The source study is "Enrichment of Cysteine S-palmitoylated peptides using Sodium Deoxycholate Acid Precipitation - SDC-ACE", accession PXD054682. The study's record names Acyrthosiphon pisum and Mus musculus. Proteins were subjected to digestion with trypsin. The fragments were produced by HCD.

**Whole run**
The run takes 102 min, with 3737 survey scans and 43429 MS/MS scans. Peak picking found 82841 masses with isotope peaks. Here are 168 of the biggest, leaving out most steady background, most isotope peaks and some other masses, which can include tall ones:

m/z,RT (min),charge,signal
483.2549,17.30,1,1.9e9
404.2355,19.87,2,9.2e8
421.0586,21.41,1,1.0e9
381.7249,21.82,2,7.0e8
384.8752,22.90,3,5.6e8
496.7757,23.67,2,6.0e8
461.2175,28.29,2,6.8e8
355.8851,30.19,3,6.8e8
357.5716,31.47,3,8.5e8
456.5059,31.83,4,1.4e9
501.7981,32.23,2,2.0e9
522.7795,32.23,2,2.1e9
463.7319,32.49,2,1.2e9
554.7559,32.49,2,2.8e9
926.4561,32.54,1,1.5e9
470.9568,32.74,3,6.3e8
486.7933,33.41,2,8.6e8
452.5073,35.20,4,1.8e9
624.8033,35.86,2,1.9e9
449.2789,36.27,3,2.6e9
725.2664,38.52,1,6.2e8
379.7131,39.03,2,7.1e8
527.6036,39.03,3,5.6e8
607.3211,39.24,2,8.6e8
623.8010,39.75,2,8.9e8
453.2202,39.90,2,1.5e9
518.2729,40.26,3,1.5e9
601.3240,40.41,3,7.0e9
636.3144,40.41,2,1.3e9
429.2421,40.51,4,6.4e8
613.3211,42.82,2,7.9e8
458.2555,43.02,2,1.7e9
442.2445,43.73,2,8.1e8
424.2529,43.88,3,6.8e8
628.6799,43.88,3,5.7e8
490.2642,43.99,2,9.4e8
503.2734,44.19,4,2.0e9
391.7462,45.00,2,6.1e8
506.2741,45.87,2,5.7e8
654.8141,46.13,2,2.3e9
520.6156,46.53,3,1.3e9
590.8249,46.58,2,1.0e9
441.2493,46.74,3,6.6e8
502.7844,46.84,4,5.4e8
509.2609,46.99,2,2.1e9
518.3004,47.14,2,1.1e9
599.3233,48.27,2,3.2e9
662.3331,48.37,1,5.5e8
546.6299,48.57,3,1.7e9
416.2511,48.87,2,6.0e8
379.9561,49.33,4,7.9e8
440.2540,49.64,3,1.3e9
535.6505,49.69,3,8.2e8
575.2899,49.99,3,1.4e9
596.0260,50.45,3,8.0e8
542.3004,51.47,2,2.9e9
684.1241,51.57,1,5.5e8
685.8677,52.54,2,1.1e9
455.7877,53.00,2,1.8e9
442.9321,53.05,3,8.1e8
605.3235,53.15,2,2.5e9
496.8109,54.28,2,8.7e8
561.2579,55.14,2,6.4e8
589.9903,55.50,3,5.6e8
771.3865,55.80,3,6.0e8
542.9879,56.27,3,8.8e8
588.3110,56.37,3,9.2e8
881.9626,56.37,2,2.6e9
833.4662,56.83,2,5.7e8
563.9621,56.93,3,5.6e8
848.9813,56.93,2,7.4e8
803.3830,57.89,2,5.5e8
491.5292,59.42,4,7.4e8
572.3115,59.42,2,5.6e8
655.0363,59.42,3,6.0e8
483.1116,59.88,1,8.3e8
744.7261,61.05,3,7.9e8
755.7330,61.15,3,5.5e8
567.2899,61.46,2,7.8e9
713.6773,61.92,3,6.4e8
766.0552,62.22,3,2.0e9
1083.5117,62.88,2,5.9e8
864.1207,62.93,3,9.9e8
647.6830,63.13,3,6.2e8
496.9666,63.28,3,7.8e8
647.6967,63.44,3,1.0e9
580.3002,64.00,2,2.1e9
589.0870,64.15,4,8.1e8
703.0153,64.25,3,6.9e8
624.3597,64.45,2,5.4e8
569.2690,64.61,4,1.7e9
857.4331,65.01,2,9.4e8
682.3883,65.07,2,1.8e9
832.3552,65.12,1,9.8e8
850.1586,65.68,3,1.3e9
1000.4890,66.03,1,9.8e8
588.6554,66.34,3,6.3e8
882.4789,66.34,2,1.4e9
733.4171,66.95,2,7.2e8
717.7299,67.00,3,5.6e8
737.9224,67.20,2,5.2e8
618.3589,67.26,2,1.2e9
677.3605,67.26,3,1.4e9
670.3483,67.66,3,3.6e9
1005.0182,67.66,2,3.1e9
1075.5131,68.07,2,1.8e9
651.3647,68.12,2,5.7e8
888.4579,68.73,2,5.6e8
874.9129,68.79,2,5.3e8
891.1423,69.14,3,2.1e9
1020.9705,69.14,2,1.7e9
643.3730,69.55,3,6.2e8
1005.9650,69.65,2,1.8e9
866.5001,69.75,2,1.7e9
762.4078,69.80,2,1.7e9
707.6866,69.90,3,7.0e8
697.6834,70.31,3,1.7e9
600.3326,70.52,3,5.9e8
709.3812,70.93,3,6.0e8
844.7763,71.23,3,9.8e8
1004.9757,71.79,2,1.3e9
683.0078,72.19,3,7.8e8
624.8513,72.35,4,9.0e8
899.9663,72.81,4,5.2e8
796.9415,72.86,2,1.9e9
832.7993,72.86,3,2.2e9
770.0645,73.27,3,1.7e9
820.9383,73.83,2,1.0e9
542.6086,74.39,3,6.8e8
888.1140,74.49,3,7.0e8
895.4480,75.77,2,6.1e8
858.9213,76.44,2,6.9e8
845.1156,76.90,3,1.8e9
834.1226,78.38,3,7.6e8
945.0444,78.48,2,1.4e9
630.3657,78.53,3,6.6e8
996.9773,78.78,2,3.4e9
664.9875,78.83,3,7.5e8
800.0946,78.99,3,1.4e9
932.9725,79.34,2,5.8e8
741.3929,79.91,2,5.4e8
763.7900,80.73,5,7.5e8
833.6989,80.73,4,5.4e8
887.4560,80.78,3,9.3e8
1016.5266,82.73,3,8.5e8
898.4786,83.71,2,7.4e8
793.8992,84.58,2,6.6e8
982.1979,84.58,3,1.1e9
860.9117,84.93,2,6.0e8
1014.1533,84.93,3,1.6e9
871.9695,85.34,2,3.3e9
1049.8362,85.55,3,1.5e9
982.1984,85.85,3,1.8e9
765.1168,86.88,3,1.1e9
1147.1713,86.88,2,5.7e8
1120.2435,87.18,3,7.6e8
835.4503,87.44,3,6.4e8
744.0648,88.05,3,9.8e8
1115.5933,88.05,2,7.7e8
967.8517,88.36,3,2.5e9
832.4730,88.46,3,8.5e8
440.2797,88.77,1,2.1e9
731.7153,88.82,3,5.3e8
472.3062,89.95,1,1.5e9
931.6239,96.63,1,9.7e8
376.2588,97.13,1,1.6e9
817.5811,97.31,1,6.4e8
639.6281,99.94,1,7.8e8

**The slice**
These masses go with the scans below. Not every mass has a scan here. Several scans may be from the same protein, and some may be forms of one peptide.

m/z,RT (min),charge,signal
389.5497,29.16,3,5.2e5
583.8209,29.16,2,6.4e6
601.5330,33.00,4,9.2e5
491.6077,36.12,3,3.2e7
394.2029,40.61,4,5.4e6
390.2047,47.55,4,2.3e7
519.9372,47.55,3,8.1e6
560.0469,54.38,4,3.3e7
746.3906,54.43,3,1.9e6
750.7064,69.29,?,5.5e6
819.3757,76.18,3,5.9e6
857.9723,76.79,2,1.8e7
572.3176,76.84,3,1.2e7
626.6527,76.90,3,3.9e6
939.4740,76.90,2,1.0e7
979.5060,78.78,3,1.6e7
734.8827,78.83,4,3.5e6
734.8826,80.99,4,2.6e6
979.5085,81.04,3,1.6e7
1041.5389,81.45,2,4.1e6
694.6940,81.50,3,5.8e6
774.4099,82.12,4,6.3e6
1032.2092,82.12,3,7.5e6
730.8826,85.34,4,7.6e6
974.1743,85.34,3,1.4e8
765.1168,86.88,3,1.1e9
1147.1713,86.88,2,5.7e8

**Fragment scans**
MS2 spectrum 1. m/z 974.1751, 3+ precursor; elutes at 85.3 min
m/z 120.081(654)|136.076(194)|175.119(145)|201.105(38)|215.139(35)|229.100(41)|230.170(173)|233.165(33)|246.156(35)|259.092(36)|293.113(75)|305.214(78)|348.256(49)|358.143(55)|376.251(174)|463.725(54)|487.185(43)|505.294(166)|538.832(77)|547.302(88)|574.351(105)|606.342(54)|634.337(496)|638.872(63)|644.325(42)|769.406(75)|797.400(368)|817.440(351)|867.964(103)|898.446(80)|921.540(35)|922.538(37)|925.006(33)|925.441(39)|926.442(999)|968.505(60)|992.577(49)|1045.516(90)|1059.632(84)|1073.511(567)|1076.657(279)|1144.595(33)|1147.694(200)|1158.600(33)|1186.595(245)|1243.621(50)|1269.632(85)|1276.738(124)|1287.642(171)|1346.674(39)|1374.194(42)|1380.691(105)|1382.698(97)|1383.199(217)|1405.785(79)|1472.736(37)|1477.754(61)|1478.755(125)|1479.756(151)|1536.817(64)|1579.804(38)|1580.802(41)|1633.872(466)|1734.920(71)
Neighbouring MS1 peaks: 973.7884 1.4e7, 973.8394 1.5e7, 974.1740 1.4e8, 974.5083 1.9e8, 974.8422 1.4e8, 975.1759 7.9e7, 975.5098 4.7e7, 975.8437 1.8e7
Interpreted peaks: 175.119 is y1+ +R, 246.156 is y2+ +A, 547.302 is y5+ +GML, 1076.657 is y7+ +PK(+304.21), 538.832 is y7++, 1147.694 is y8+ +A, 574.351 is y8++, 1276.738 is y9+ +E, 638.872 is y9++, 1405.785 is y10+ +E, 1536.817 is y11+ +M, 1633.872 is y12+ +P, 817.440 is y12++, 1734.920 is y13+ +T, 867.964 is y13++, 376.251 is b1+ +(+304.21)-A, 505.294 is b2+ +E, 634.337 is b3+ +E, 797.400 is b4+ +Y, 926.442 is b5+ +E, 1073.511 is b6+ +F, 1186.595 is b7+ +L, 1287.642 is b8+ +T, 1059.632 is y7-NH3+, 1269.632 is b8-H2O+, 348.256 is a1+, 606.342 is a3+, 769.406 is a4+, 898.446 is a5+, 1045.516 is a6+, 1158.600 is a7+, 968.505 is p-NH3+++, 201.105 is int. PM-CO, 215.139 is int. LT, 229.100 is int. PM, 259.092 is int. EE, 293.113 is int. EY, 358.143 is int. PME, 487.185 is int. PMEE, 120.081 is imm. F, 136.076 is imm. Y, 305.214 is tag ion
Candidates, best first:
- (+304.21)-AEEYEFLTPMEEAPK(+304.21)GMLAR, 0.99

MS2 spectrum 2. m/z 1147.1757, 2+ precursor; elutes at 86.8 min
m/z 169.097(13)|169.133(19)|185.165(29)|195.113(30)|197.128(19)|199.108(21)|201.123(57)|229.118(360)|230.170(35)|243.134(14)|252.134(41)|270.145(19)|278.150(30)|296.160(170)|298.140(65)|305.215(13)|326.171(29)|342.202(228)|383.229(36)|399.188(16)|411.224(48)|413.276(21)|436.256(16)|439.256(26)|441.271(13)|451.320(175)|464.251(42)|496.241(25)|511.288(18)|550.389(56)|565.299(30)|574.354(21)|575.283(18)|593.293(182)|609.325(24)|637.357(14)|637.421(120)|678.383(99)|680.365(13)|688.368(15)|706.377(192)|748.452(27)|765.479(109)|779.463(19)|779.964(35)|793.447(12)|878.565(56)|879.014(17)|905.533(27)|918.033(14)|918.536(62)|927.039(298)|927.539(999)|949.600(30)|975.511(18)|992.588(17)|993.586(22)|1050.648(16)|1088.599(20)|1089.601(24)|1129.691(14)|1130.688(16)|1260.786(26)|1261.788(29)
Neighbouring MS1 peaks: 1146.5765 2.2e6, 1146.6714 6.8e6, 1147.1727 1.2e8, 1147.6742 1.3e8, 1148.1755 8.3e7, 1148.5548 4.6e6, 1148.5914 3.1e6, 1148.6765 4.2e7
Interpreted peaks: 451.320 is y1+ +K(+304.21), 550.389 is y2+ +V, 637.421 is y3+ +S, 765.479 is y4+ +Q, 878.565 is y5+ +I, 949.600 is y6+ +A, 1050.648 is y7+ +T, 1260.786 is y9+ +IP, 779.463 is y12++ +PAE, 927.039 is y15++ +PPT, 229.118 is b2+ +VE, 342.202 is b3+ +L, 441.271 is b4+ +V, 748.452 is y4-NH3+, 1129.691 is y8-H2O+, 918.033 is y15-H2O++, 201.123 is a2+, 413.276 is a4+, 252.134 is int. TPA-H2O, 270.145 is int. TPA, 278.150 is int. PPT-H2O, 296.160 is int. PPT, 298.140 is int. PAE, 383.229 is int. IPTA, 399.188 is int. TPAE, 411.224 is int. PAEI, 439.256 is int. ELVP, 464.251 is int. PPTPA, 496.241 is int. PTPAE, 511.288 is int. PTAIQ, 593.293 is int. PPTPAE, 609.325 is int. PTPAEI, 305.215 is tag ion, 779.964 is y12++ isotope, 1130.688 is y8-H2O+ isotope, 1261.788 is y9+ isotope
Candidates, best first:
- VELVPPTPAEIPTAIQSVK(+304.21), 0.99

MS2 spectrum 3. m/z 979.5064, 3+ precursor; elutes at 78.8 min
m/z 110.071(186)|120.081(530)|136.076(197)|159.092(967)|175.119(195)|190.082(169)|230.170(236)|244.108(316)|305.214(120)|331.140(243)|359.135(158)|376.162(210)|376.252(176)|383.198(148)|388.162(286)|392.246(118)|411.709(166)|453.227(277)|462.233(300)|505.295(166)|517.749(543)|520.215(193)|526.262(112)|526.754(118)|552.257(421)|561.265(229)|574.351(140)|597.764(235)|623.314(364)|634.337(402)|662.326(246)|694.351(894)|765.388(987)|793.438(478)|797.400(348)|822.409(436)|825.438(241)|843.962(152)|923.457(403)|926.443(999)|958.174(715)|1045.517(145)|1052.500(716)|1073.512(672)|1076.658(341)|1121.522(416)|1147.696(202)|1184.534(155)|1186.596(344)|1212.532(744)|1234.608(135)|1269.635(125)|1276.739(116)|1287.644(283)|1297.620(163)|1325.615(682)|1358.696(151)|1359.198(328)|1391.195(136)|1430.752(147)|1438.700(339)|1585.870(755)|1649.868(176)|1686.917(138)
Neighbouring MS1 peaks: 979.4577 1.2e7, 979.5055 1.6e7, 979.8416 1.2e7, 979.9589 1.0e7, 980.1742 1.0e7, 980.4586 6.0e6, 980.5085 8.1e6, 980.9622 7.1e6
Relative to scan 1, the neutral mass is about 15.99 Da heavier. The peaks in common include scan 1's b6+, b7+, b8+, y1+, y7+, y8+, y8++ and y9+. Shifted by that mass, divided by the ion's charge: scan 1's y12+ to 1649.868, y12++ to 825.438.
Interpreted peaks: 175.119 is y1+ +R, 1076.658 is y7+, 1147.696 is y8+ +A, 574.351 is y8++, 1276.739 is y9+ +E, 1649.868 is y12+ +PM(+15.99)E, 825.438 is y12++, 376.252 is b1+ +(+304.21)-A, 505.295 is b2+ +E, 634.337 is b3+ +E, 797.400 is b4+ +Y, 926.443 is b5+ +E, 1073.512 is b6+ +F, 1186.596 is b7+ +L, 1287.644 is b8+ +T, 1585.870 is y12-CH4SO+, 793.438 is y12-CH4SO++, 1686.917 is y13-CH4SO+, 1269.635 is b8-H2O+, 1045.517 is a6+, 958.174 is p-CH4SO+++, 120.081 is imm. F, 136.076 is imm. Y, 305.214 is tag ion
Candidates, best first:
- (+304.21)-AEEYEFLTPM(+15.99)EEAPK(+304.21)GMLAR, 0.99

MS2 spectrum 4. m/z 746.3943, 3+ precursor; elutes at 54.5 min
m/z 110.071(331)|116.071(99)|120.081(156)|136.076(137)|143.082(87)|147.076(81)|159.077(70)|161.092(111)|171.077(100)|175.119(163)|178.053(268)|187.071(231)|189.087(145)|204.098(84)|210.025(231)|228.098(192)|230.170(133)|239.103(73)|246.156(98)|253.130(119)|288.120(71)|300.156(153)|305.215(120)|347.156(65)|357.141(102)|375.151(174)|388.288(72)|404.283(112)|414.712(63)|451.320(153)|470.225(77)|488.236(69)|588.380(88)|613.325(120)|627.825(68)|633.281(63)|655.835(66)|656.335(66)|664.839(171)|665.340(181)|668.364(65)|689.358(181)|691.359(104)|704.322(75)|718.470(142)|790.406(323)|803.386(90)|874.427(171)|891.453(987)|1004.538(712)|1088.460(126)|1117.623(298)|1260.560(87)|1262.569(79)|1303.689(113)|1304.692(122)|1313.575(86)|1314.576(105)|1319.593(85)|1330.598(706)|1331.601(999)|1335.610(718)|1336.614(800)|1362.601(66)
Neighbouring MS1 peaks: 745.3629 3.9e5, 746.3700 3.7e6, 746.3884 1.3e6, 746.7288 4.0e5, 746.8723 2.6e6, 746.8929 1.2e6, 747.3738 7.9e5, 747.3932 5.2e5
Interpreted peaks: 451.320 is y1+ +K(+304.21), 588.380 is y2+ +H, 691.359 is b4+, 414.712 is b5++ +H, 633.281 is b8++ +YNC(+57.02), 110.071 is imm. H, 136.076 is imm. Y, 305.215 is tag ion
Candidates, best first:
- (+304.21)-AGEEHYNC(+57.02)ISALHK(+304.21), 0.90

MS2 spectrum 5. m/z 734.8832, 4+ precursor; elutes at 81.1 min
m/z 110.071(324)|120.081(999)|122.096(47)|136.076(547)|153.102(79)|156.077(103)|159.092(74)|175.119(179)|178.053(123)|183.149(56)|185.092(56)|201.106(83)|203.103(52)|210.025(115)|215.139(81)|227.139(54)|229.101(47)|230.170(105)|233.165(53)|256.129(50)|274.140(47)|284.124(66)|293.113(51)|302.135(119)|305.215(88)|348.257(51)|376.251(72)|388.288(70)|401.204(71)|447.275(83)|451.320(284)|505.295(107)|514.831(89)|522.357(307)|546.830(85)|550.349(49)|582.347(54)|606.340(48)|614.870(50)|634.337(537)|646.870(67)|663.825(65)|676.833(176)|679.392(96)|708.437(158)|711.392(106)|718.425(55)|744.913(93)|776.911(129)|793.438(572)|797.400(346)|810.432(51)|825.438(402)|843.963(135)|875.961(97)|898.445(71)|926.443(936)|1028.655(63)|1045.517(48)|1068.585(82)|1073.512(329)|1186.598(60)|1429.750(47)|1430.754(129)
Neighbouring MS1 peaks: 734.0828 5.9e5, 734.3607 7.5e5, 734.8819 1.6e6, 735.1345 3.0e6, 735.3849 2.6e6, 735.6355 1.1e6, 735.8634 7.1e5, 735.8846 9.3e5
The same neutral mass as scan 3, in a different charge state, but 2 min later. A modification may sit on another residue here, which would move the fragments between the two sites. Recurring here: that scan's b2+, b3+, b4+, b5+, b6+, b7+, y1+ and y12++.
Interpreted peaks: 175.119 is y1+ +R, 546.830 is y7++, 582.347 is y8++ +A, 646.870 is y9++ +E, 711.392 is y10++ +E, 776.911 is y11++ +M, 825.438 is y12++ +P, 875.961 is y13++ +T, 376.251 is b1+ +(+304.21)-A, 505.295 is b2+ +E, 634.337 is b3+ +E, 797.400 is b4+ +Y, 926.443 is b5+ +E, 1073.512 is b6+ +F, 1186.598 is b7+ +L, 1028.655 is y7-CH4SO+, 514.831 is y7-CH4SO++, 550.349 is y8-CH4SO++, 614.870 is y9-CH4SO++, 679.392 is y10-CH4SO++, 744.913 is y11-CH4SO++, 793.438 is y12-CH4SO++, 843.963 is y13-CH4SO++, 348.257 is a1+, 606.340 is a3+, 898.445 is a5+, 1045.517 is a6+, 201.106 is int. PM-CO, 215.139 is int. LT, 229.101 is int. PM, 293.113 is int. EY, 120.081 is imm. F, 136.076 is imm. Y, 305.215 is tag ion
Candidates, best first:
- (+304.21)-AEEYEFLTPMEEAPK(+304.21)GM(+15.99)LAR, 0.99

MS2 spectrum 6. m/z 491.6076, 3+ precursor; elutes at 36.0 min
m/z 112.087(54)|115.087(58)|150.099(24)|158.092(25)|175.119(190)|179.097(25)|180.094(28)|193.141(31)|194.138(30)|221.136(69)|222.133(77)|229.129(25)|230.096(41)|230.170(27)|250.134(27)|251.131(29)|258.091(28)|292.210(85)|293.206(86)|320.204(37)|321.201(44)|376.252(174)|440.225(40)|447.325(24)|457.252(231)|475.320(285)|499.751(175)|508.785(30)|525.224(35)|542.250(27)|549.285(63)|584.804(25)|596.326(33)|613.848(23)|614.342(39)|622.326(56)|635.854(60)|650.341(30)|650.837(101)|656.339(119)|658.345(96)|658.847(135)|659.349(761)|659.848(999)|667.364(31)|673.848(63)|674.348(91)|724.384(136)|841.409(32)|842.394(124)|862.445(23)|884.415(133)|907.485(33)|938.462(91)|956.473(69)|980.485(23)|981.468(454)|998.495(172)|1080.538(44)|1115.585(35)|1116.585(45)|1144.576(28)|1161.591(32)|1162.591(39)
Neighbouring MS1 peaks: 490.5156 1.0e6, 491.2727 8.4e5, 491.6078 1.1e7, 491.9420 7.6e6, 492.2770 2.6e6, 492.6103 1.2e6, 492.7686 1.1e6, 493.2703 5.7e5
Interpreted peaks: 175.119 is y1+ +R, 457.252 is y5+, 229.129 is y5++, 998.495 is y10+, 499.751 is y10++, 549.285 is y11++ +V, 376.252 is b1+ +(+304.21)-A, 475.320 is b2+ +V, 508.785 is b7++, 158.092 is y1-NH3+, 440.225 is y5-NH3+, 596.326 is y6-NH3+, 667.364 is y7-NH3+, 724.384 is y8-NH3+, 884.415 is y9-NH3+, 981.468 is y10-NH3+, 1080.538 is y11-NH3+, 447.325 is a2+, 542.250 is int. PC(+57.02)GAR, 112.087 is imm. R-NH3
Candidates, best first:
- (+304.21)-AVPC(+57.02)GARPGGAR, 0.90

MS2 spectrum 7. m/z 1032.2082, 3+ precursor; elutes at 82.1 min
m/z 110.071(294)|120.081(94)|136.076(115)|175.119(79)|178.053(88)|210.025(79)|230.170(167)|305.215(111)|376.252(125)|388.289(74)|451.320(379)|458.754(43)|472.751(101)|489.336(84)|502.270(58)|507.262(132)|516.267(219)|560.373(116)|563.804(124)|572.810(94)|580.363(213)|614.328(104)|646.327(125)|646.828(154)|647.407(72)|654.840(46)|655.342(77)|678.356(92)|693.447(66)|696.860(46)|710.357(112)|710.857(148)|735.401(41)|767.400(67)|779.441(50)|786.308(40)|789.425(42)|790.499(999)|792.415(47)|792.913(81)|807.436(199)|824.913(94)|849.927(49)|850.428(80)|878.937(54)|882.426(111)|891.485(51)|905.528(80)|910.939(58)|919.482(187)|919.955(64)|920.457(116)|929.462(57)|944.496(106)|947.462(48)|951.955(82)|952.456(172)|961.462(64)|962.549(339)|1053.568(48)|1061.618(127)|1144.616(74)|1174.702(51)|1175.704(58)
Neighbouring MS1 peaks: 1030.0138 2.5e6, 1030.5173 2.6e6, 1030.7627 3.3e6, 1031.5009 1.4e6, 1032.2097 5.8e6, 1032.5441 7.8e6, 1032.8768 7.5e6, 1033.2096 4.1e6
Interpreted peaks: 451.320 is y1+ +K(+304.21), 580.363 is y2+ +E, 693.447 is y3+ +L, 790.499 is y4+ +P, 905.528 is y5+ +D, 962.549 is y6+ +G, 1061.618 is y7+ +V, 1174.702 is y8+ +L, 376.252 is b1+ +(+304.21)-A, 489.336 is b2+ +L, 560.373 is b3+ +A, 647.407 is b4+ +S, 807.436 is b5+ +C(+57.02), 944.496 is b6+ +H, 472.751 is b6++, 516.267 is b7++ +S, 1144.616 is b8+ +L, 572.810 is b8++, 646.327 is b9++ +M(+15.99), 710.357 is b10++ +Q, 789.425 is b5-H2O+, 507.262 is b7-H2O++, 563.804 is b8-H2O++, 951.955 is b15-H2O++, 952.456 is b15-NH3++, 779.441 is a5+, 502.270 is int. LM(+15.99)QL, 110.071 is imm. H, 305.215 is tag ion, 646.828 is b9++ isotope, 710.857 is b10++ isotope, 1175.704 is y8+ isotope
Candidates, best first:
- (+304.21)-ALASC(+57.02)HSLM(+15.99)QLDDGTLVGDPLEK(+304.21), 0.99

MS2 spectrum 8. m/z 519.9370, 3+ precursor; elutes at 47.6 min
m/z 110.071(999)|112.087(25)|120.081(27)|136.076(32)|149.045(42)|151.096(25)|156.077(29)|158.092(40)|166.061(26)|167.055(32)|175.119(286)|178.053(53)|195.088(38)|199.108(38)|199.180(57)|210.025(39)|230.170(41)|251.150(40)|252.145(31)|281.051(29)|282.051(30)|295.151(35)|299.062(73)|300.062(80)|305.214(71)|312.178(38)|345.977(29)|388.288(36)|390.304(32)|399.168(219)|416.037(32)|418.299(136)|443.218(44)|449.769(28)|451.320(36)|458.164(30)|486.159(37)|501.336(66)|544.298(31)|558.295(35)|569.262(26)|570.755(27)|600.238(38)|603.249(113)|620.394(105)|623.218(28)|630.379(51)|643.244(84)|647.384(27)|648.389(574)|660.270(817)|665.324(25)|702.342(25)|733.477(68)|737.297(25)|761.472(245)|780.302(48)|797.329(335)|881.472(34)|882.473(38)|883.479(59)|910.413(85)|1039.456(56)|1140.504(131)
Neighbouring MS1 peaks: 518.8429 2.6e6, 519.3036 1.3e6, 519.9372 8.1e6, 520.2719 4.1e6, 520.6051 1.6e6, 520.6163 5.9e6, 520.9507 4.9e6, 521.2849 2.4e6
Interpreted peaks: 175.119 is y1+ +R, 312.178 is y2+ +H, 443.218 is y3+ +M, 603.249 is y4+ +C(+57.02), 660.270 is y5+ +G, 797.329 is y6+ +H, 399.168 is y6++, 910.413 is y7+ +L, 1039.456 is y8+ +E, 1140.504 is y9+ +T, 570.755 is y9++, 418.299 is b1+ +(+304.21)-L, 648.389 is b3+ +TE, 761.472 is b4+ +L, 449.769 is b5++ +H, 558.295 is b7++ +GC(+57.02), 158.092 is y1-NH3+, 295.151 is y2-NH3+, 643.244 is y5-NH3+, 780.302 is y6-NH3+, 501.336 is b2-H2O+, 630.379 is b3-H2O+, 390.304 is a1+, 620.394 is a3+, 733.477 is a4+, 195.088 is int. HG, 251.150 is int. LH, 486.159 is int. HGC(+57.02)M, 110.071 is imm. H, 112.087 is imm. R-NH3, 305.214 is tag ion
Candidates, best first:
- (+304.21)-LTELHGC(+57.02)MHR, 0.99

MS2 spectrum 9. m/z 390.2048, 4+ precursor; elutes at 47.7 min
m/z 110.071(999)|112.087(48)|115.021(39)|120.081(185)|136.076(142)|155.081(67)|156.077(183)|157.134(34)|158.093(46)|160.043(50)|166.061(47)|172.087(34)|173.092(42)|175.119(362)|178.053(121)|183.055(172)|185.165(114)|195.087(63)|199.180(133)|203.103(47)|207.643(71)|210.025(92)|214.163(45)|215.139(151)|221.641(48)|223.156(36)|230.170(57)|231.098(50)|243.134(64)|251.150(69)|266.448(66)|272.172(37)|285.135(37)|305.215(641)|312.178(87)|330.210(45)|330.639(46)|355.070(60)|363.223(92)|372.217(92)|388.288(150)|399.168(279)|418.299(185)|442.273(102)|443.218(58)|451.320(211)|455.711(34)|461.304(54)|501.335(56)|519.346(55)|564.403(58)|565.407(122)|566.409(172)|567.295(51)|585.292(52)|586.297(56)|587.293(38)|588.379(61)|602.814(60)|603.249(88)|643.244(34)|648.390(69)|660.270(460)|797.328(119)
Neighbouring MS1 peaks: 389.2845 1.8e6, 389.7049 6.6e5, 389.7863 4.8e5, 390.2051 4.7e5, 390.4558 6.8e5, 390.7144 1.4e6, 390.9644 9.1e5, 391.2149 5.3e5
The same neutral mass as scan 8, in a different charge state and at about the same time. Shared peaks include scan 8's b3+, y1+, y2+, y3+, y4+, y5+, y6+ and y6++.
Interpreted peaks: 175.119 is y1+ +R, 312.178 is y2+ +H, 443.218 is y3+ +M, 603.249 is y4+ +C(+57.02), 660.270 is y5+ +G, 330.639 is y5++, 797.328 is y6+ +H, 399.168 is y6++, 266.448 is y6+++, 455.711 is y7++ +L, 418.299 is b1+ +(+304.21)-L, 519.346 is b2+ +T, 648.390 is b3+ +E, 158.093 is y1-NH3+, 643.244 is y5-NH3+, 501.335 is b2-H2O+, 195.087 is int. HG, 203.103 is int. TE-CO, 215.139 is int. EL-CO, 223.156 is int. LH-CO, 231.098 is int. TE, 243.134 is int. EL, 251.150 is int. LH, 110.071 is imm. H, 112.087 is imm. R-NH3, 305.215 is tag ion
Candidates, best first:
- (+304.21)-LTELHGC(+57.02)MHR, 0.99

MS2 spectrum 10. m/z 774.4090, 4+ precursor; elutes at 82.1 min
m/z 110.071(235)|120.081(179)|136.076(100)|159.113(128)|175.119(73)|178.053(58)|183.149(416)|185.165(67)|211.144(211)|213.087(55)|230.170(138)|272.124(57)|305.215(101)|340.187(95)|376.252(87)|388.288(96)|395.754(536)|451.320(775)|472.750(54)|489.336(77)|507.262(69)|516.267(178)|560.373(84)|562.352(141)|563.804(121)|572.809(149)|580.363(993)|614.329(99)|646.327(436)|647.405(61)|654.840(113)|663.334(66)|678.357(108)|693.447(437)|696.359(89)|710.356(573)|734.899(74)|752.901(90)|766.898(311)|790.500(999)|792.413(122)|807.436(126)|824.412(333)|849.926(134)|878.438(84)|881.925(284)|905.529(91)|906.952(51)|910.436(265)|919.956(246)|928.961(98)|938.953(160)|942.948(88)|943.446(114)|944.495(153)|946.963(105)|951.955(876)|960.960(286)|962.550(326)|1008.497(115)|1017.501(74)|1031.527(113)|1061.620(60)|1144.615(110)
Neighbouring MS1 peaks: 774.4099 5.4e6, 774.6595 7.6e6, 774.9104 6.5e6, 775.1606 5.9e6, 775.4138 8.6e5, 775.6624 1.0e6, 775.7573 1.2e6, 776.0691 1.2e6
Same neutral mass as scan 7, in a different charge state and at about the same time. Shared peaks include that scan's b10++, y1+, y2+, y3+, y4+, y5+, y6+ and y7+.
Interpreted peaks: 451.320 is y1+ +K(+304.21), 580.363 is y2+ +E, 693.447 is y3+ +L, 790.500 is y4+ +P, 395.754 is y4++, 905.529 is y5+ +D, 962.550 is y6+ +G, 1061.620 is y7+ +V, 376.252 is b1+ +(+304.21)-A, 489.336 is b2+ +L, 560.373 is b3+ +A, 647.405 is b4+ +S, 807.436 is b5+ +C(+57.02), 944.495 is b6+ +H, 472.750 is b6++, 1031.527 is b7+ +S, 516.267 is b7++, 1144.615 is b8+ +L, 572.809 is b8++, 646.327 is b9++ +M(+15.99), 710.356 is b10++ +Q, 766.898 is b11++ +L, 824.412 is b12++ +D, 881.925 is b13++ +D, 910.436 is b14++ +G, 960.960 is b15++ +T, 1017.501 is b16++ +L, 562.352 is y2-H2O+, 507.262 is b7-H2O++, 563.804 is b8-H2O++, 951.955 is b15-H2O++, 1008.497 is b16-H2O++, 183.149 is int. PL-CO, 211.144 is int. PL, 213.087 is int. DP, 272.124 is int. VGD, 340.187 is int. PLE, 110.071 is imm. H, 305.215 is tag ion
Candidates, best first:
- (+304.21)-ALASC(+57.02)HSLM(+15.99)QLDDGTLVGDPLEK(+304.21), 0.99

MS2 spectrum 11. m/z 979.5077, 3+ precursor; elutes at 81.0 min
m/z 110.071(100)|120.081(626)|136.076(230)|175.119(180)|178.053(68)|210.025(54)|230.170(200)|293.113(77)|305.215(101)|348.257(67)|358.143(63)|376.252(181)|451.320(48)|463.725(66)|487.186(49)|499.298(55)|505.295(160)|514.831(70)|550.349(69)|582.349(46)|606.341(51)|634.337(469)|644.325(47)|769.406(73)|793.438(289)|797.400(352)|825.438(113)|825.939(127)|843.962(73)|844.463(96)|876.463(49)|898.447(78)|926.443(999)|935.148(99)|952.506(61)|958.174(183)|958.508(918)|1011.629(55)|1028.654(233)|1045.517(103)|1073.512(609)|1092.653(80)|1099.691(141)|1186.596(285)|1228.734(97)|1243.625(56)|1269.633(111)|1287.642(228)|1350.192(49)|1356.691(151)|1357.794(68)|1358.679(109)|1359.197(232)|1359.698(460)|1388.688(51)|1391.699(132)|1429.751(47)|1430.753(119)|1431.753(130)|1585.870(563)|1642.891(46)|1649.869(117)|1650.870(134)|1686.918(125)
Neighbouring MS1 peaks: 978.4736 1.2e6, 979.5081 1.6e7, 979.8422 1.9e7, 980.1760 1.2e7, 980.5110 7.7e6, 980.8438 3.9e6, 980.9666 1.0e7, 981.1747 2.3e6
The same neutral mass as scan 5, in a different charge state and at about the same time. Recurring here: that scan's b3+, b4+, b5+, b6+, b7+, y1+, y8++ and y12++.
Interpreted peaks: 175.119 is y1+ +R, 1092.653 is y7+, 582.349 is y8++ +A, 1649.869 is y12+, 825.438 is y12++, 376.252 is b1+ +(+304.21)-A, 505.295 is b2+ +E, 634.337 is b3+ +E, 797.400 is b4+ +Y, 926.443 is b5+ +E, 1073.512 is b6+ +F, 1186.596 is b7+ +L, 1287.642 is b8+ +T, 499.298 is y5-CH4SO+, 1028.654 is y7-CH4SO+, 1099.691 is y8-CH4SO+, 550.349 is y8-CH4SO++, 1228.734 is y9-CH4SO+, 1585.870 is y12-CH4SO+, 793.438 is y12-CH4SO++, 1686.918 is y13-CH4SO+, 1269.633 is b8-H2O+, 348.257 is a1+, 606.341 is a3+, 769.406 is a4+, 898.447 is a5+, 1045.517 is a6+, 958.174 is p-CH4SO+++, 293.113 is int. EY, 358.143 is int. PME, 487.186 is int. PMEE, 120.081 is imm. F, 136.076 is imm. Y, 305.215 is tag ion, 825.939 is y12++ isotope, 1650.870 is y12+ isotope
Candidates, best first:
- (+304.21)-AEEYEFLTPMEEAPK(+304.21)GM(+15.99)LAR, 0.98

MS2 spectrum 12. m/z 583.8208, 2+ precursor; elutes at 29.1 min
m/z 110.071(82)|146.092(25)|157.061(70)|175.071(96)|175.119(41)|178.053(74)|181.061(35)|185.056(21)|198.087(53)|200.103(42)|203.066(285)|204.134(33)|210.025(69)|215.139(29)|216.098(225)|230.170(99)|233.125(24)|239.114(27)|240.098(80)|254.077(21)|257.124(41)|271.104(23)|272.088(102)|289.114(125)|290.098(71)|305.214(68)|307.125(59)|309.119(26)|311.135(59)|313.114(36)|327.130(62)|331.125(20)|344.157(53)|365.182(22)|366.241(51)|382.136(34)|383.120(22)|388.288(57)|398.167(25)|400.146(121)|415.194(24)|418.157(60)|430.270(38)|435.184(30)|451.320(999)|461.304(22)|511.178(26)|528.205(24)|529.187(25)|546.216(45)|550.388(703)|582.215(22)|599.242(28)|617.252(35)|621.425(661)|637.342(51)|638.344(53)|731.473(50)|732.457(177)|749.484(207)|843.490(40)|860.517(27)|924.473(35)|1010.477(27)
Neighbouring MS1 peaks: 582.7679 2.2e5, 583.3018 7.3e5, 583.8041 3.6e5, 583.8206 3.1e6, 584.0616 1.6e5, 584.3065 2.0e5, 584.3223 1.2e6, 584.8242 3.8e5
Interpreted peaks: 451.320 is y1+ +K(+304.21), 550.388 is y2+ +V, 621.425 is y3+ +A, 749.484 is y4+ +Q, 203.066 is b2+ +SD, 290.098 is b3+ +S, 418.157 is b4+ +Q, 546.216 is b5+ +Q, 617.252 is b6+ +A, 731.473 is y4-H2O+, 732.457 is y4-NH3+, 860.517 is y5-NH3+, 185.056 is b2-H2O+, 272.088 is b3-H2O+, 400.146 is b4-H2O+, 528.205 is b5-H2O+, 529.187 is b5-NH3+, 599.242 is b6-H2O+, 175.071 is a2+, 198.087 is int. SQ-H2O, 200.103 is int. QA, 216.098 is int. SQ, 257.124 is int. QQ, 313.114 is int. DSQ-H2O, 331.125 is int. DSQ, 344.157 is int. SQQ, 415.194 is int. SQQA, 305.214 is tag ion
Candidates, best first:
- SDSQQAVK(+304.21), 0.99

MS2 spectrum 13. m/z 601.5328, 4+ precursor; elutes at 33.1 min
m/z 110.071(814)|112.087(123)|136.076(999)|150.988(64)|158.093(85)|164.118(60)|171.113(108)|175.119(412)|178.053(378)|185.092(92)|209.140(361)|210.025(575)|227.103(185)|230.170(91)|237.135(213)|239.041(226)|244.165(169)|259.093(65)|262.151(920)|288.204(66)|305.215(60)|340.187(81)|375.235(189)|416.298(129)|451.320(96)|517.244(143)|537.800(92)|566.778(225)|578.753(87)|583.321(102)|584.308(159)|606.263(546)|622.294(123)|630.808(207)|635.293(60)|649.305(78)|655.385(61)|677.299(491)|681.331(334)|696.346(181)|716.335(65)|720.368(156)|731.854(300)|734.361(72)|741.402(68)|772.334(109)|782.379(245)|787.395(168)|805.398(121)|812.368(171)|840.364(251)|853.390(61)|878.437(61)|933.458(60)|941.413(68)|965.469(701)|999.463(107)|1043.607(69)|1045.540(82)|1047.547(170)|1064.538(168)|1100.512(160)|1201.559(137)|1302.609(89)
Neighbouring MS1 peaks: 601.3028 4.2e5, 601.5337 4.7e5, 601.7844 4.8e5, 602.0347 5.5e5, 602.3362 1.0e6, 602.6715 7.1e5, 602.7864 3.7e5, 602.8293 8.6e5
Interpreted peaks: 175.119 is y1+ +R, 262.151 is y2+ +S, 517.244 is y8++, 566.778 is y9++ +V, 630.808 is y10++ +Q, 681.331 is y11++ +T, 731.854 is y12++ +T, 782.379 is y13++ +T, 606.263 is b5+, 677.299 is b6+ +A, 840.364 is b7+ +Y, 941.413 is b8+ +T, 158.093 is y1-NH3+, 716.335 is y6-NH3+, 853.390 is y7-NH3+, 622.294 is y10-NH3++, 649.305 is a6+, 812.368 is a7+, 110.071 is imm. H, 112.087 is imm. R-NH3, 136.076 is imm. Y
Candidates, best first:
- YRNGDAYTTTQVYHERADSR, 0.99

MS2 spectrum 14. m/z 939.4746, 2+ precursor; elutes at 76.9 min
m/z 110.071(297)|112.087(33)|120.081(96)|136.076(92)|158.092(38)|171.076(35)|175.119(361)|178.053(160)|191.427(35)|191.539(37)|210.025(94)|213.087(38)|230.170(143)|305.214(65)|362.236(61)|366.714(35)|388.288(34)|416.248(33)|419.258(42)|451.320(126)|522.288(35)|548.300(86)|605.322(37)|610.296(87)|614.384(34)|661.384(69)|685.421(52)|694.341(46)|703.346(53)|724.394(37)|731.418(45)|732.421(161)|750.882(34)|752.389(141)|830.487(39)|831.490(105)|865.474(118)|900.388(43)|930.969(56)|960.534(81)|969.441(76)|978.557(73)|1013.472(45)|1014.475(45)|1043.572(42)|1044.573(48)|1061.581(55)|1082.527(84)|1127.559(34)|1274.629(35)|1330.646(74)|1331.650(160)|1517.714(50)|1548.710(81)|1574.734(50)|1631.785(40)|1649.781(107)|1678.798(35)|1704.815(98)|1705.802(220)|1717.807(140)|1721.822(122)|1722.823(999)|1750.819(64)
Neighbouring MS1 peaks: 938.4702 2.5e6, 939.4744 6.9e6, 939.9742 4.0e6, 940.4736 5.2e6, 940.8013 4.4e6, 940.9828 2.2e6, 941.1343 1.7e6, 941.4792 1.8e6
Interpreted peaks: 175.119 is y1+ +R, 900.388 is y7+, 1013.472 is y8+ +I, 1330.646 is y11+ +GFI, 362.236 is b1+ +(+304.21)-G, 419.258 is b2+ +G, 548.300 is b3+ +E, 605.322 is b4+ +G, 752.389 is b5+ +F, 865.474 is b6+ +I, 978.557 is b7+ +I, 158.092 is y1-NH3+, 724.394 is a5+, 112.087 is imm. R-NH3, 120.081 is imm. F, 136.076 is imm. Y, 305.214 is tag ion, 1014.475 is y8+ isotope
Candidates, best first:
- (+304.21)-GGEGFIIC(+57.02)YSVTDR, 0.99

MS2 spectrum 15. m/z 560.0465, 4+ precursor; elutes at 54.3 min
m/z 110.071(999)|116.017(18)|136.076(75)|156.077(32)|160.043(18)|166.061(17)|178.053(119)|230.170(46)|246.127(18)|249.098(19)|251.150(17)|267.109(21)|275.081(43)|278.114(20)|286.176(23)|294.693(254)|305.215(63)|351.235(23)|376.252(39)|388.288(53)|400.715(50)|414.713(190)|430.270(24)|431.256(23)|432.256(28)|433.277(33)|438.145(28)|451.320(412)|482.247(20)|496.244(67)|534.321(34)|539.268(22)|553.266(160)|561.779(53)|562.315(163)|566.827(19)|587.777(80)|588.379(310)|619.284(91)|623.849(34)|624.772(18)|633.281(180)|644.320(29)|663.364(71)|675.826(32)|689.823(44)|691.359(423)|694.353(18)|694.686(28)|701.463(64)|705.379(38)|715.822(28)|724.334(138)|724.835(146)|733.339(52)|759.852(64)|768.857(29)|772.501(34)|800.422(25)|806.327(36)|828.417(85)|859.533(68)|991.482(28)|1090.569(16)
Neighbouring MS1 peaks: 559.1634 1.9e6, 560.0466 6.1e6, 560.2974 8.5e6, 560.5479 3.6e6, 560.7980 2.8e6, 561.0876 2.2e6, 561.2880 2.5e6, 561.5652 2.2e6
The same neutral mass as scan 4, in a different charge state and at about the same time. Recurring here: scan 4's b4+, b5++, b8++, y1+ and y2+.
Interpreted peaks: 451.320 is y1+ +K(+304.21), 588.379 is y2+ +H, 294.693 is y2++, 701.463 is y3+ +L, 351.235 is y3++, 772.501 is y4+ +A, 859.533 is y5+ +S, 430.270 is y5++, 566.827 is y7++ +C(+57.02)I, 623.849 is y8++ +N, 705.379 is y9++ +Y, 376.252 is b1+ +(+304.21)-A, 433.277 is b2+ +G, 562.315 is b3+ +E, 691.359 is b4+ +E, 828.417 is b5+ +H, 414.713 is b5++, 991.482 is b6+ +Y, 496.244 is b6++, 553.266 is b7++ +N, 633.281 is b8++ +C(+57.02), 689.823 is b9++ +I, 733.339 is b10++ +S, 768.857 is b11++ +A, 286.176 is y2-NH3++, 624.772 is b8-NH3++, 724.334 is b10-H2O++, 759.852 is b11-H2O++, 534.321 is a3+, 663.364 is a4+, 800.422 is a5+, 249.098 is int. EH-H2O, 251.150 is int. LH, 267.109 is int. EH, 275.081 is int. NC(+57.02), 278.114 is int. YN, 438.145 is int. YNC(+57.02), 110.071 is imm. H, 136.076 is imm. Y, 305.215 is tag ion, 724.835 is b10-H2O++ isotope
Candidates, best first:
- (+304.21)-AGEEHYNC(+57.02)ISALHK(+304.21), 0.99

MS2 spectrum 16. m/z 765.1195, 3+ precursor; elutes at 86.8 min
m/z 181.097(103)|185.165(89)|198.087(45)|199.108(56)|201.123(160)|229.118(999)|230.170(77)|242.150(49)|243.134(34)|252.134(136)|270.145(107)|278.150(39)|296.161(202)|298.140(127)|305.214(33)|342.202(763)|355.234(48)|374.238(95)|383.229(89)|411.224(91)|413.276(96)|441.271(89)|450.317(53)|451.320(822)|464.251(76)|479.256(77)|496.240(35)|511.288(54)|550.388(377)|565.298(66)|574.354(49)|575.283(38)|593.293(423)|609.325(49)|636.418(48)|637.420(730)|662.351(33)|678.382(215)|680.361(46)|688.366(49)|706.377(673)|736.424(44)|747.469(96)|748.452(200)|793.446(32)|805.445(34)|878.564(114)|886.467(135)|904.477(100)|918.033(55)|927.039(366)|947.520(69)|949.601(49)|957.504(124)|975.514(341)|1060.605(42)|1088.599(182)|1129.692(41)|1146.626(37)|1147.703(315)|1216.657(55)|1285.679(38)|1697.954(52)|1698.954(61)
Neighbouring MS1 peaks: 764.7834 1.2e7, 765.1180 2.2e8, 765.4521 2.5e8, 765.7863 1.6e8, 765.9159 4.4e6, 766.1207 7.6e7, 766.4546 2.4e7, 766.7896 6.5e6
The same neutral mass as scan 2, at another charge and at about the same time. Shared peaks include scan 2's b3+, b4+, y1+, y2+, y3+, y5+, y6+ and y15++.
Interpreted peaks: 451.320 is y1+ +K(+304.21), 550.388 is y2+ +V, 637.420 is y3+ +S, 878.564 is y5+ +IQ, 949.601 is y6+ +A, 1147.703 is y8+ +PT, 574.354 is y8++, 927.039 is y15++, 229.118 is b2+ +VE, 342.202 is b3+ +L, 441.271 is b4+ +V, 736.424 is b7+ +PPT, 747.469 is y4-H2O+, 748.452 is y4-NH3+, 374.238 is y4-H2O++, 1129.692 is y8-H2O+, 918.033 is y15-H2O++, 201.123 is a2+, 413.276 is a4+, 181.097 is int. PT-H2O, 199.108 is int. PT, 242.150 is int. IQ, 243.134 is int. EL, 252.134 is int. TPA-H2O, 270.145 is int. TPA, 278.150 is int. PPT-H2O, 296.161 is int. PPT, 298.140 is int. PAE, 383.229 is int. IPTA, 411.224 is int. PAEI, 464.251 is int. PPTPA, 496.240 is int. PTPAE, 511.288 is int. PTAIQ, 593.293 is int. PPTPAE, 609.325 is int. PTPAEI, 305.214 is tag ion
Candidates, best first:
- VELVPPTPAEIPTAIQSVK(+304.21), 0.99

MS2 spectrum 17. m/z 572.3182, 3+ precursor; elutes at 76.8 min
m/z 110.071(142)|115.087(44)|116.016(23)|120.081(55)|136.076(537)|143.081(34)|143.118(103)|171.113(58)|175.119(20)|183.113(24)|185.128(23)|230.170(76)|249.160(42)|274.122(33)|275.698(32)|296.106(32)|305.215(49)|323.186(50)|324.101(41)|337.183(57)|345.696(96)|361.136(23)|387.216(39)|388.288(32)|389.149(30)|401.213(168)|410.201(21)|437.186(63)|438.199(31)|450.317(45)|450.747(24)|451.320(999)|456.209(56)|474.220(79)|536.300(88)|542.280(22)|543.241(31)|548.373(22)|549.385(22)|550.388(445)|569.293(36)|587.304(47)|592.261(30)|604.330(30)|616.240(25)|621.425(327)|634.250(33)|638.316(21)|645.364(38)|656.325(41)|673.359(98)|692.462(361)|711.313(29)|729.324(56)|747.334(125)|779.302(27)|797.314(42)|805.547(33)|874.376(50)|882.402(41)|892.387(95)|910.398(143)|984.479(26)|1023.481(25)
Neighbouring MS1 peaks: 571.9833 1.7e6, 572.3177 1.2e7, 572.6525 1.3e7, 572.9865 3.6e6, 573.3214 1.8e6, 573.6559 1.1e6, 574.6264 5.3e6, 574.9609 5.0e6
Interpreted peaks: 451.320 is y1+ +K(+304.21), 550.388 is y2+ +V, 275.698 is y2++, 621.425 is y3+ +A, 692.462 is y4+ +A, 805.547 is y5+ +I, 171.113 is b2+ +LG, 474.220 is b5+ +STD, 587.304 is b6+ +L, 747.334 is b7+ +C(+57.02), 910.398 is b8+ +Y, 1023.481 is b9+ +I, 456.209 is b5-H2O+, 569.293 is b6-H2O+, 729.324 is b7-H2O+, 892.387 is b8-H2O+, 143.118 is a2+, 882.402 is a8+, 115.087 is int. AA-CO, 143.081 is int. AA, 185.128 is int. IA, 274.122 is int. LC(+57.02), 296.106 is int. C(+57.02)Y-CO, 324.101 is int. C(+57.02)Y, 361.136 is int. GSTD, 389.149 is int. DLC(+57.02), 437.186 is int. LC(+57.02)Y, 136.076 is imm. Y, 305.215 is tag ion
Candidates, best first:
- LGSTDLC(+57.02)YIAAVK(+304.21), 0.99

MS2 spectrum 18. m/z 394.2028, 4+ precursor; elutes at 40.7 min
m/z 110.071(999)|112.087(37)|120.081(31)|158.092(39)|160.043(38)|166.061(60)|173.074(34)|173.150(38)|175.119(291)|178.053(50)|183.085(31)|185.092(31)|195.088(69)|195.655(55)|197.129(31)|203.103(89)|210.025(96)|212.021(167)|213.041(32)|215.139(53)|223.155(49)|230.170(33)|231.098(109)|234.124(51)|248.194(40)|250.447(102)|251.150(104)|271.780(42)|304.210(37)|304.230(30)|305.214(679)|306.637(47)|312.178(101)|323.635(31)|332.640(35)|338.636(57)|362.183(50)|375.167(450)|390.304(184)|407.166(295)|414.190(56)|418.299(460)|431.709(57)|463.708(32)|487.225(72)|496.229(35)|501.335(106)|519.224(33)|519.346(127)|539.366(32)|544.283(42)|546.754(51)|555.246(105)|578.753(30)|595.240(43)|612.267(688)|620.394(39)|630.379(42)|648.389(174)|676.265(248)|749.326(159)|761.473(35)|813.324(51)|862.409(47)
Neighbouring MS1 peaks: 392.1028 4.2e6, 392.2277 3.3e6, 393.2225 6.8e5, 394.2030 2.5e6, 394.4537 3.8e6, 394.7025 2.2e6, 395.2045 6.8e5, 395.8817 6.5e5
Against scan 9, the neutral mass is about 15.99 Da heavier. Recurring here: scan 9's b1+, b2+, b3+, y1+ and y2+. Shifted by that mass, divided by the ion's charge: scan 9's y5+ to 676.265, y5++ to 338.636, y6+ to 813.324, y6++ to 407.166, y6+++ to 271.780.
Interpreted peaks: 175.119 is y1+ +R, 312.178 is y2+ +H, 676.265 is y5+ +GC(+57.02)M(+15.99), 338.636 is y5++, 813.324 is y6+ +H, 407.166 is y6++, 271.780 is y6+++, 463.708 is y7++ +L, 578.753 is y9++ +TE, 418.299 is b1+ +(+304.21)-L, 519.346 is b2+ +T, 648.389 is b3+ +E, 761.473 is b4+ +L, 158.092 is y1-NH3+, 555.246 is y4-CH4SO+, 612.267 is y5-CH4SO+, 306.637 is y5-CH4SO++, 749.326 is y6-CH4SO+, 375.167 is y6-CH4SO++, 862.409 is y7-CH4SO+, 431.709 is y7-CH4SO++, 519.224 is y8-H2O++, 546.754 is y9-CH4SO++, 501.335 is b2-H2O+, 630.379 is b3-H2O+, 390.304 is a1+, 620.394 is a3+, 195.088 is int. HG, 203.103 is int. TE-CO, 223.155 is int. LH-CO, 231.098 is int. TE, 251.150 is int. LH, 110.071 is imm. H, 112.087 is imm. R-NH3, 305.214 is tag ion
Candidates, best first:
- (+304.21)-LTELHGC(+57.02)M(+15.99)HR, 0.99

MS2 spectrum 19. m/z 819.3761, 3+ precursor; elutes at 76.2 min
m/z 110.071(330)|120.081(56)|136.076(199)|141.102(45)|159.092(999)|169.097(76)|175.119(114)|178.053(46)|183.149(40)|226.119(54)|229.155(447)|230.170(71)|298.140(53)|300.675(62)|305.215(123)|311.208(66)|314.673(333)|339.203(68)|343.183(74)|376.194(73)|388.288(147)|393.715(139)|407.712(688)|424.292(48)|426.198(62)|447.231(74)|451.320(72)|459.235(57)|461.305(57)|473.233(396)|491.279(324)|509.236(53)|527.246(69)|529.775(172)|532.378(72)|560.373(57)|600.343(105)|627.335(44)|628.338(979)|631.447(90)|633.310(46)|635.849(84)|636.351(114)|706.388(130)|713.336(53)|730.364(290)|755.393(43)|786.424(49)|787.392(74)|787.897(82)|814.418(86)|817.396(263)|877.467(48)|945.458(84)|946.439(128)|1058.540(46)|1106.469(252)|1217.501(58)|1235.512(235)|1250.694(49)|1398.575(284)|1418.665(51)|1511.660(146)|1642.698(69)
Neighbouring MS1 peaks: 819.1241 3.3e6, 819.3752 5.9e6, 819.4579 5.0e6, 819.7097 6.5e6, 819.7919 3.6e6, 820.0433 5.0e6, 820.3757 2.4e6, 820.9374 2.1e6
Interpreted peaks: 175.119 is y1+ +R, 376.194 is y4+ +GGS, 447.231 is y5+ +A, 633.310 is y6+ +W, 730.364 is y7+ +P, 817.396 is y8+ +S, 946.439 is y9+ +E, 1106.469 is y10+ +C(+57.02), 1235.512 is y11+ +E, 1398.575 is y12+ +Y, 1511.660 is y13+ +L, 1642.698 is y14+ +M, 491.279 is b2+ +(+304.21)-AD, 628.338 is b3+ +H, 314.673 is b3++, 814.418 is b4+ +W, 407.712 is b4++, 945.458 is b5+ +M, 473.233 is b5++, 1058.540 is b6+ +L, 529.775 is b6++, 713.336 is y7-NH3+, 1217.501 is y11-H2O+, 600.343 is a3+, 786.424 is a4+, 110.071 is imm. H, 136.076 is imm. Y, 159.092 is imm. W, 305.215 is tag ion
Candidates, best first:
- (+304.21)-ADHWMLYEC(+57.02)ESPWAGGSR, 0.99

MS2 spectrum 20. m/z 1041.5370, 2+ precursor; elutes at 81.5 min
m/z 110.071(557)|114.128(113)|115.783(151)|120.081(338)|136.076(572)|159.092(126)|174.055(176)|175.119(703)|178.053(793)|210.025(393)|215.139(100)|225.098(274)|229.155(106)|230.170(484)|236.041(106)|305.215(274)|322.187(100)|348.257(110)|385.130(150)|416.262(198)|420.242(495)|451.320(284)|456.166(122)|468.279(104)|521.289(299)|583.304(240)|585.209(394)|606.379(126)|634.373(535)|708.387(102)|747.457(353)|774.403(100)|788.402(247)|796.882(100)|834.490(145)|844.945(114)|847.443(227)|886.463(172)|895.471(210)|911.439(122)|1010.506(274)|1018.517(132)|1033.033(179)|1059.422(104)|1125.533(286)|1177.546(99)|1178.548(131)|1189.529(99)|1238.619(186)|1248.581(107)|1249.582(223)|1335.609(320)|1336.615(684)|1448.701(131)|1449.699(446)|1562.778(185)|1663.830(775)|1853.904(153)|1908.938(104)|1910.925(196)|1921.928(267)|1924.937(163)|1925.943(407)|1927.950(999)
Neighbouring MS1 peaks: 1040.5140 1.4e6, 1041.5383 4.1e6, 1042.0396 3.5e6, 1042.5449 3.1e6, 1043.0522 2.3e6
Interpreted peaks: 175.119 is y1+ +R, 416.262 is y3+ +QL, 1177.546 is y9+, 1248.581 is y10+ +A, 1335.609 is y11+ +S, 1448.701 is y12+ +I, 420.242 is b1+ +(+304.21)-D, 521.289 is b2+ +T, 634.373 is b3+ +L, 747.457 is b4+ +I, 834.490 is b5+ +S, 606.379 is a3+, 159.092 is imm. W, 305.215 is tag ion, 1178.548 is y9+ isotope
Candidates, best first:
- (+304.21)-DTLISAC(+57.02)ASQWEQLR, 0.99

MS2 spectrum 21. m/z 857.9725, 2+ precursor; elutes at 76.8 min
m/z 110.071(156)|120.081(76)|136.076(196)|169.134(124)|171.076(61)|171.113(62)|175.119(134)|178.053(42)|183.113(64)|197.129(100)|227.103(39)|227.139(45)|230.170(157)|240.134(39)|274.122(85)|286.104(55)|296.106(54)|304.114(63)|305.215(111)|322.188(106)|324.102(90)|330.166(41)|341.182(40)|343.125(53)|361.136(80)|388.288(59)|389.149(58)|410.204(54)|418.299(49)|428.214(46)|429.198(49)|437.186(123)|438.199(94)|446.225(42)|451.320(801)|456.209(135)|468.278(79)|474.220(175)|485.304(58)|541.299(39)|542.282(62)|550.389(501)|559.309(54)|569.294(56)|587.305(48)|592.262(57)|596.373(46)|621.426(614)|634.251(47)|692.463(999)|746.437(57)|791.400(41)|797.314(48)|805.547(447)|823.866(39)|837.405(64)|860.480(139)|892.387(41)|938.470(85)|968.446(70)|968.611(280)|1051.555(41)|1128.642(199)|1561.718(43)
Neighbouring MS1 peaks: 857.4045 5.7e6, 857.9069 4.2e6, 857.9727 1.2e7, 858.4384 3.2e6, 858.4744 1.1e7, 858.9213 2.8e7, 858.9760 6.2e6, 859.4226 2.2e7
Same neutral mass as scan 17, at another charge and at about the same time. The peaks in common include that scan's b2+, b5+, b6+, y1+, y2+, y3+, y4+ and y5+.
Interpreted peaks: 451.320 is y1+ +K(+304.21), 550.389 is y2+ +V, 621.426 is y3+ +A, 692.463 is y4+ +A, 805.547 is y5+ +I, 968.611 is y6+ +Y, 1128.642 is y7+ +C(+57.02), 171.113 is b2+ +LG, 474.220 is b5+ +STD, 587.305 is b6+ +L, 240.134 is b3-H2O+, 341.182 is b4-H2O+, 456.209 is b5-H2O+, 569.294 is b6-H2O+, 892.387 is b8-H2O+, 446.225 is a5+, 559.309 is a6+, 274.122 is int. LC(+57.02), 286.104 is int. STD-H2O, 296.106 is int. C(+57.02)Y-CO, 304.114 is int. STD, 324.102 is int. C(+57.02)Y, 330.166 is int. TDL, 361.136 is int. GSTD, 389.149 is int. DLC(+57.02), 437.186 is int. LC(+57.02)Y, 136.076 is imm. Y, 305.215 is tag ion
Candidates, best first:
- LGSTDLC(+57.02)YIAAVK(+304.21), 0.99

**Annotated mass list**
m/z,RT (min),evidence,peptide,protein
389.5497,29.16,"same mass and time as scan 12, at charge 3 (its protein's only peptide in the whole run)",SDSQQAVK(+304.21),Snx17 (rests on one peptide)
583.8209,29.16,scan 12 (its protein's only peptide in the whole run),SDSQQAVK(+304.21),Snx17 (rests on one peptide)
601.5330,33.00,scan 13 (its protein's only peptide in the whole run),YRNGDAYTTTQVYHERADSR,Tmem151a (rests on one peptide)
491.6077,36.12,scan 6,(+304.21)-AVPC(+57.02)GARPGGAR,Atp13a1
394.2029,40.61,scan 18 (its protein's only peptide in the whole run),(+304.21)-LTELHGC(+57.02)M(+15.99)HR,Sirt4 (rests on one peptide)
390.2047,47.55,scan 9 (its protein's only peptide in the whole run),(+304.21)-LTELHGC(+57.02)MHR,Sirt4 (rests on one peptide)
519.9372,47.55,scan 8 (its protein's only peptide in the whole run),(+304.21)-LTELHGC(+57.02)MHR,Sirt4 (rests on one peptide)
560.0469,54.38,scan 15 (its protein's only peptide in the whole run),(+304.21)-AGEEHYNC(+57.02)ISALHK(+304.21),Wrnip1 (rests on one peptide)
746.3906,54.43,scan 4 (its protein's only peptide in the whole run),(+304.21)-AGEEHYNC(+57.02)ISALHK(+304.21),Wrnip1 (rests on one peptide)
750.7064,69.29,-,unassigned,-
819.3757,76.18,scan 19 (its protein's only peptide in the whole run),(+304.21)-ADHWMLYEC(+57.02)ESPWAGGSR,Acot8 (rests on one peptide)
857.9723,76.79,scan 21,LGSTDLC(+57.02)YIAAVK(+304.21),Atp13a1
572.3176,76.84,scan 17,LGSTDLC(+57.02)YIAAVK(+304.21),Atp13a1
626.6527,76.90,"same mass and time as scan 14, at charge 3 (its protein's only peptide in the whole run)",(+304.21)-GGEGFIIC(+57.02)YSVTDR,Rit2 (rests on one peptide)
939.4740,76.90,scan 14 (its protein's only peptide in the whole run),(+304.21)-GGEGFIIC(+57.02)YSVTDR,Rit2 (rests on one peptide)
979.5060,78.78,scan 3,(+304.21)-AEEYEFLTPM(+15.99)EEAPK(+304.21)GMLAR,Arhgdia
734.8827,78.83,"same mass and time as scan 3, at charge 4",(+304.21)-AEEYEFLTPM(+15.99)EEAPK(+304.21)GMLAR,Arhgdia
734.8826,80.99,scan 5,(+304.21)-AEEYEFLTPMEEAPK(+304.21)GM(+15.99)LAR,Arhgdia
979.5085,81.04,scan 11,(+304.21)-AEEYEFLTPMEEAPK(+304.21)GM(+15.99)LAR,Arhgdia
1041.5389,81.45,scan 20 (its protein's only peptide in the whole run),(+304.21)-DTLISAC(+57.02)ASQWEQLR,Trim47 (rests on one peptide)
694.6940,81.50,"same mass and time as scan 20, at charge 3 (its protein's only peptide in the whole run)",(+304.21)-DTLISAC(+57.02)ASQWEQLR,Trim47 (rests on one peptide)
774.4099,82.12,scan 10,(+304.21)-ALASC(+57.02)HSLM(+15.99)QLDDGTLVGDPLEK(+304.21),Atp13a1
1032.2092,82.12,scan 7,(+304.21)-ALASC(+57.02)HSLM(+15.99)QLDDGTLVGDPLEK(+304.21),Atp13a1
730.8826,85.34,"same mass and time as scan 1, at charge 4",(+304.21)-AEEYEFLTPMEEAPK(+304.21)GMLAR,Arhgdia
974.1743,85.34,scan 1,(+304.21)-AEEYEFLTPMEEAPK(+304.21)GMLAR,Arhgdia
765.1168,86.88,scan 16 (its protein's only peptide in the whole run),VELVPPTPAEIPTAIQSVK(+304.21),Atp5mg (rests on one peptide)
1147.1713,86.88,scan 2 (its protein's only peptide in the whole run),VELVPPTPAEIPTAIQSVK(+304.21),Atp5mg (rests on one peptide)

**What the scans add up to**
- Scans 6, 7, 10, 17 and 21: 3 peptides of Endoplasmic reticulum transmembrane helix translocase (Atp13a1, Q9EPE9). These scans cover residues 7-18, 567-589 and 639-651 of its 1200 residues.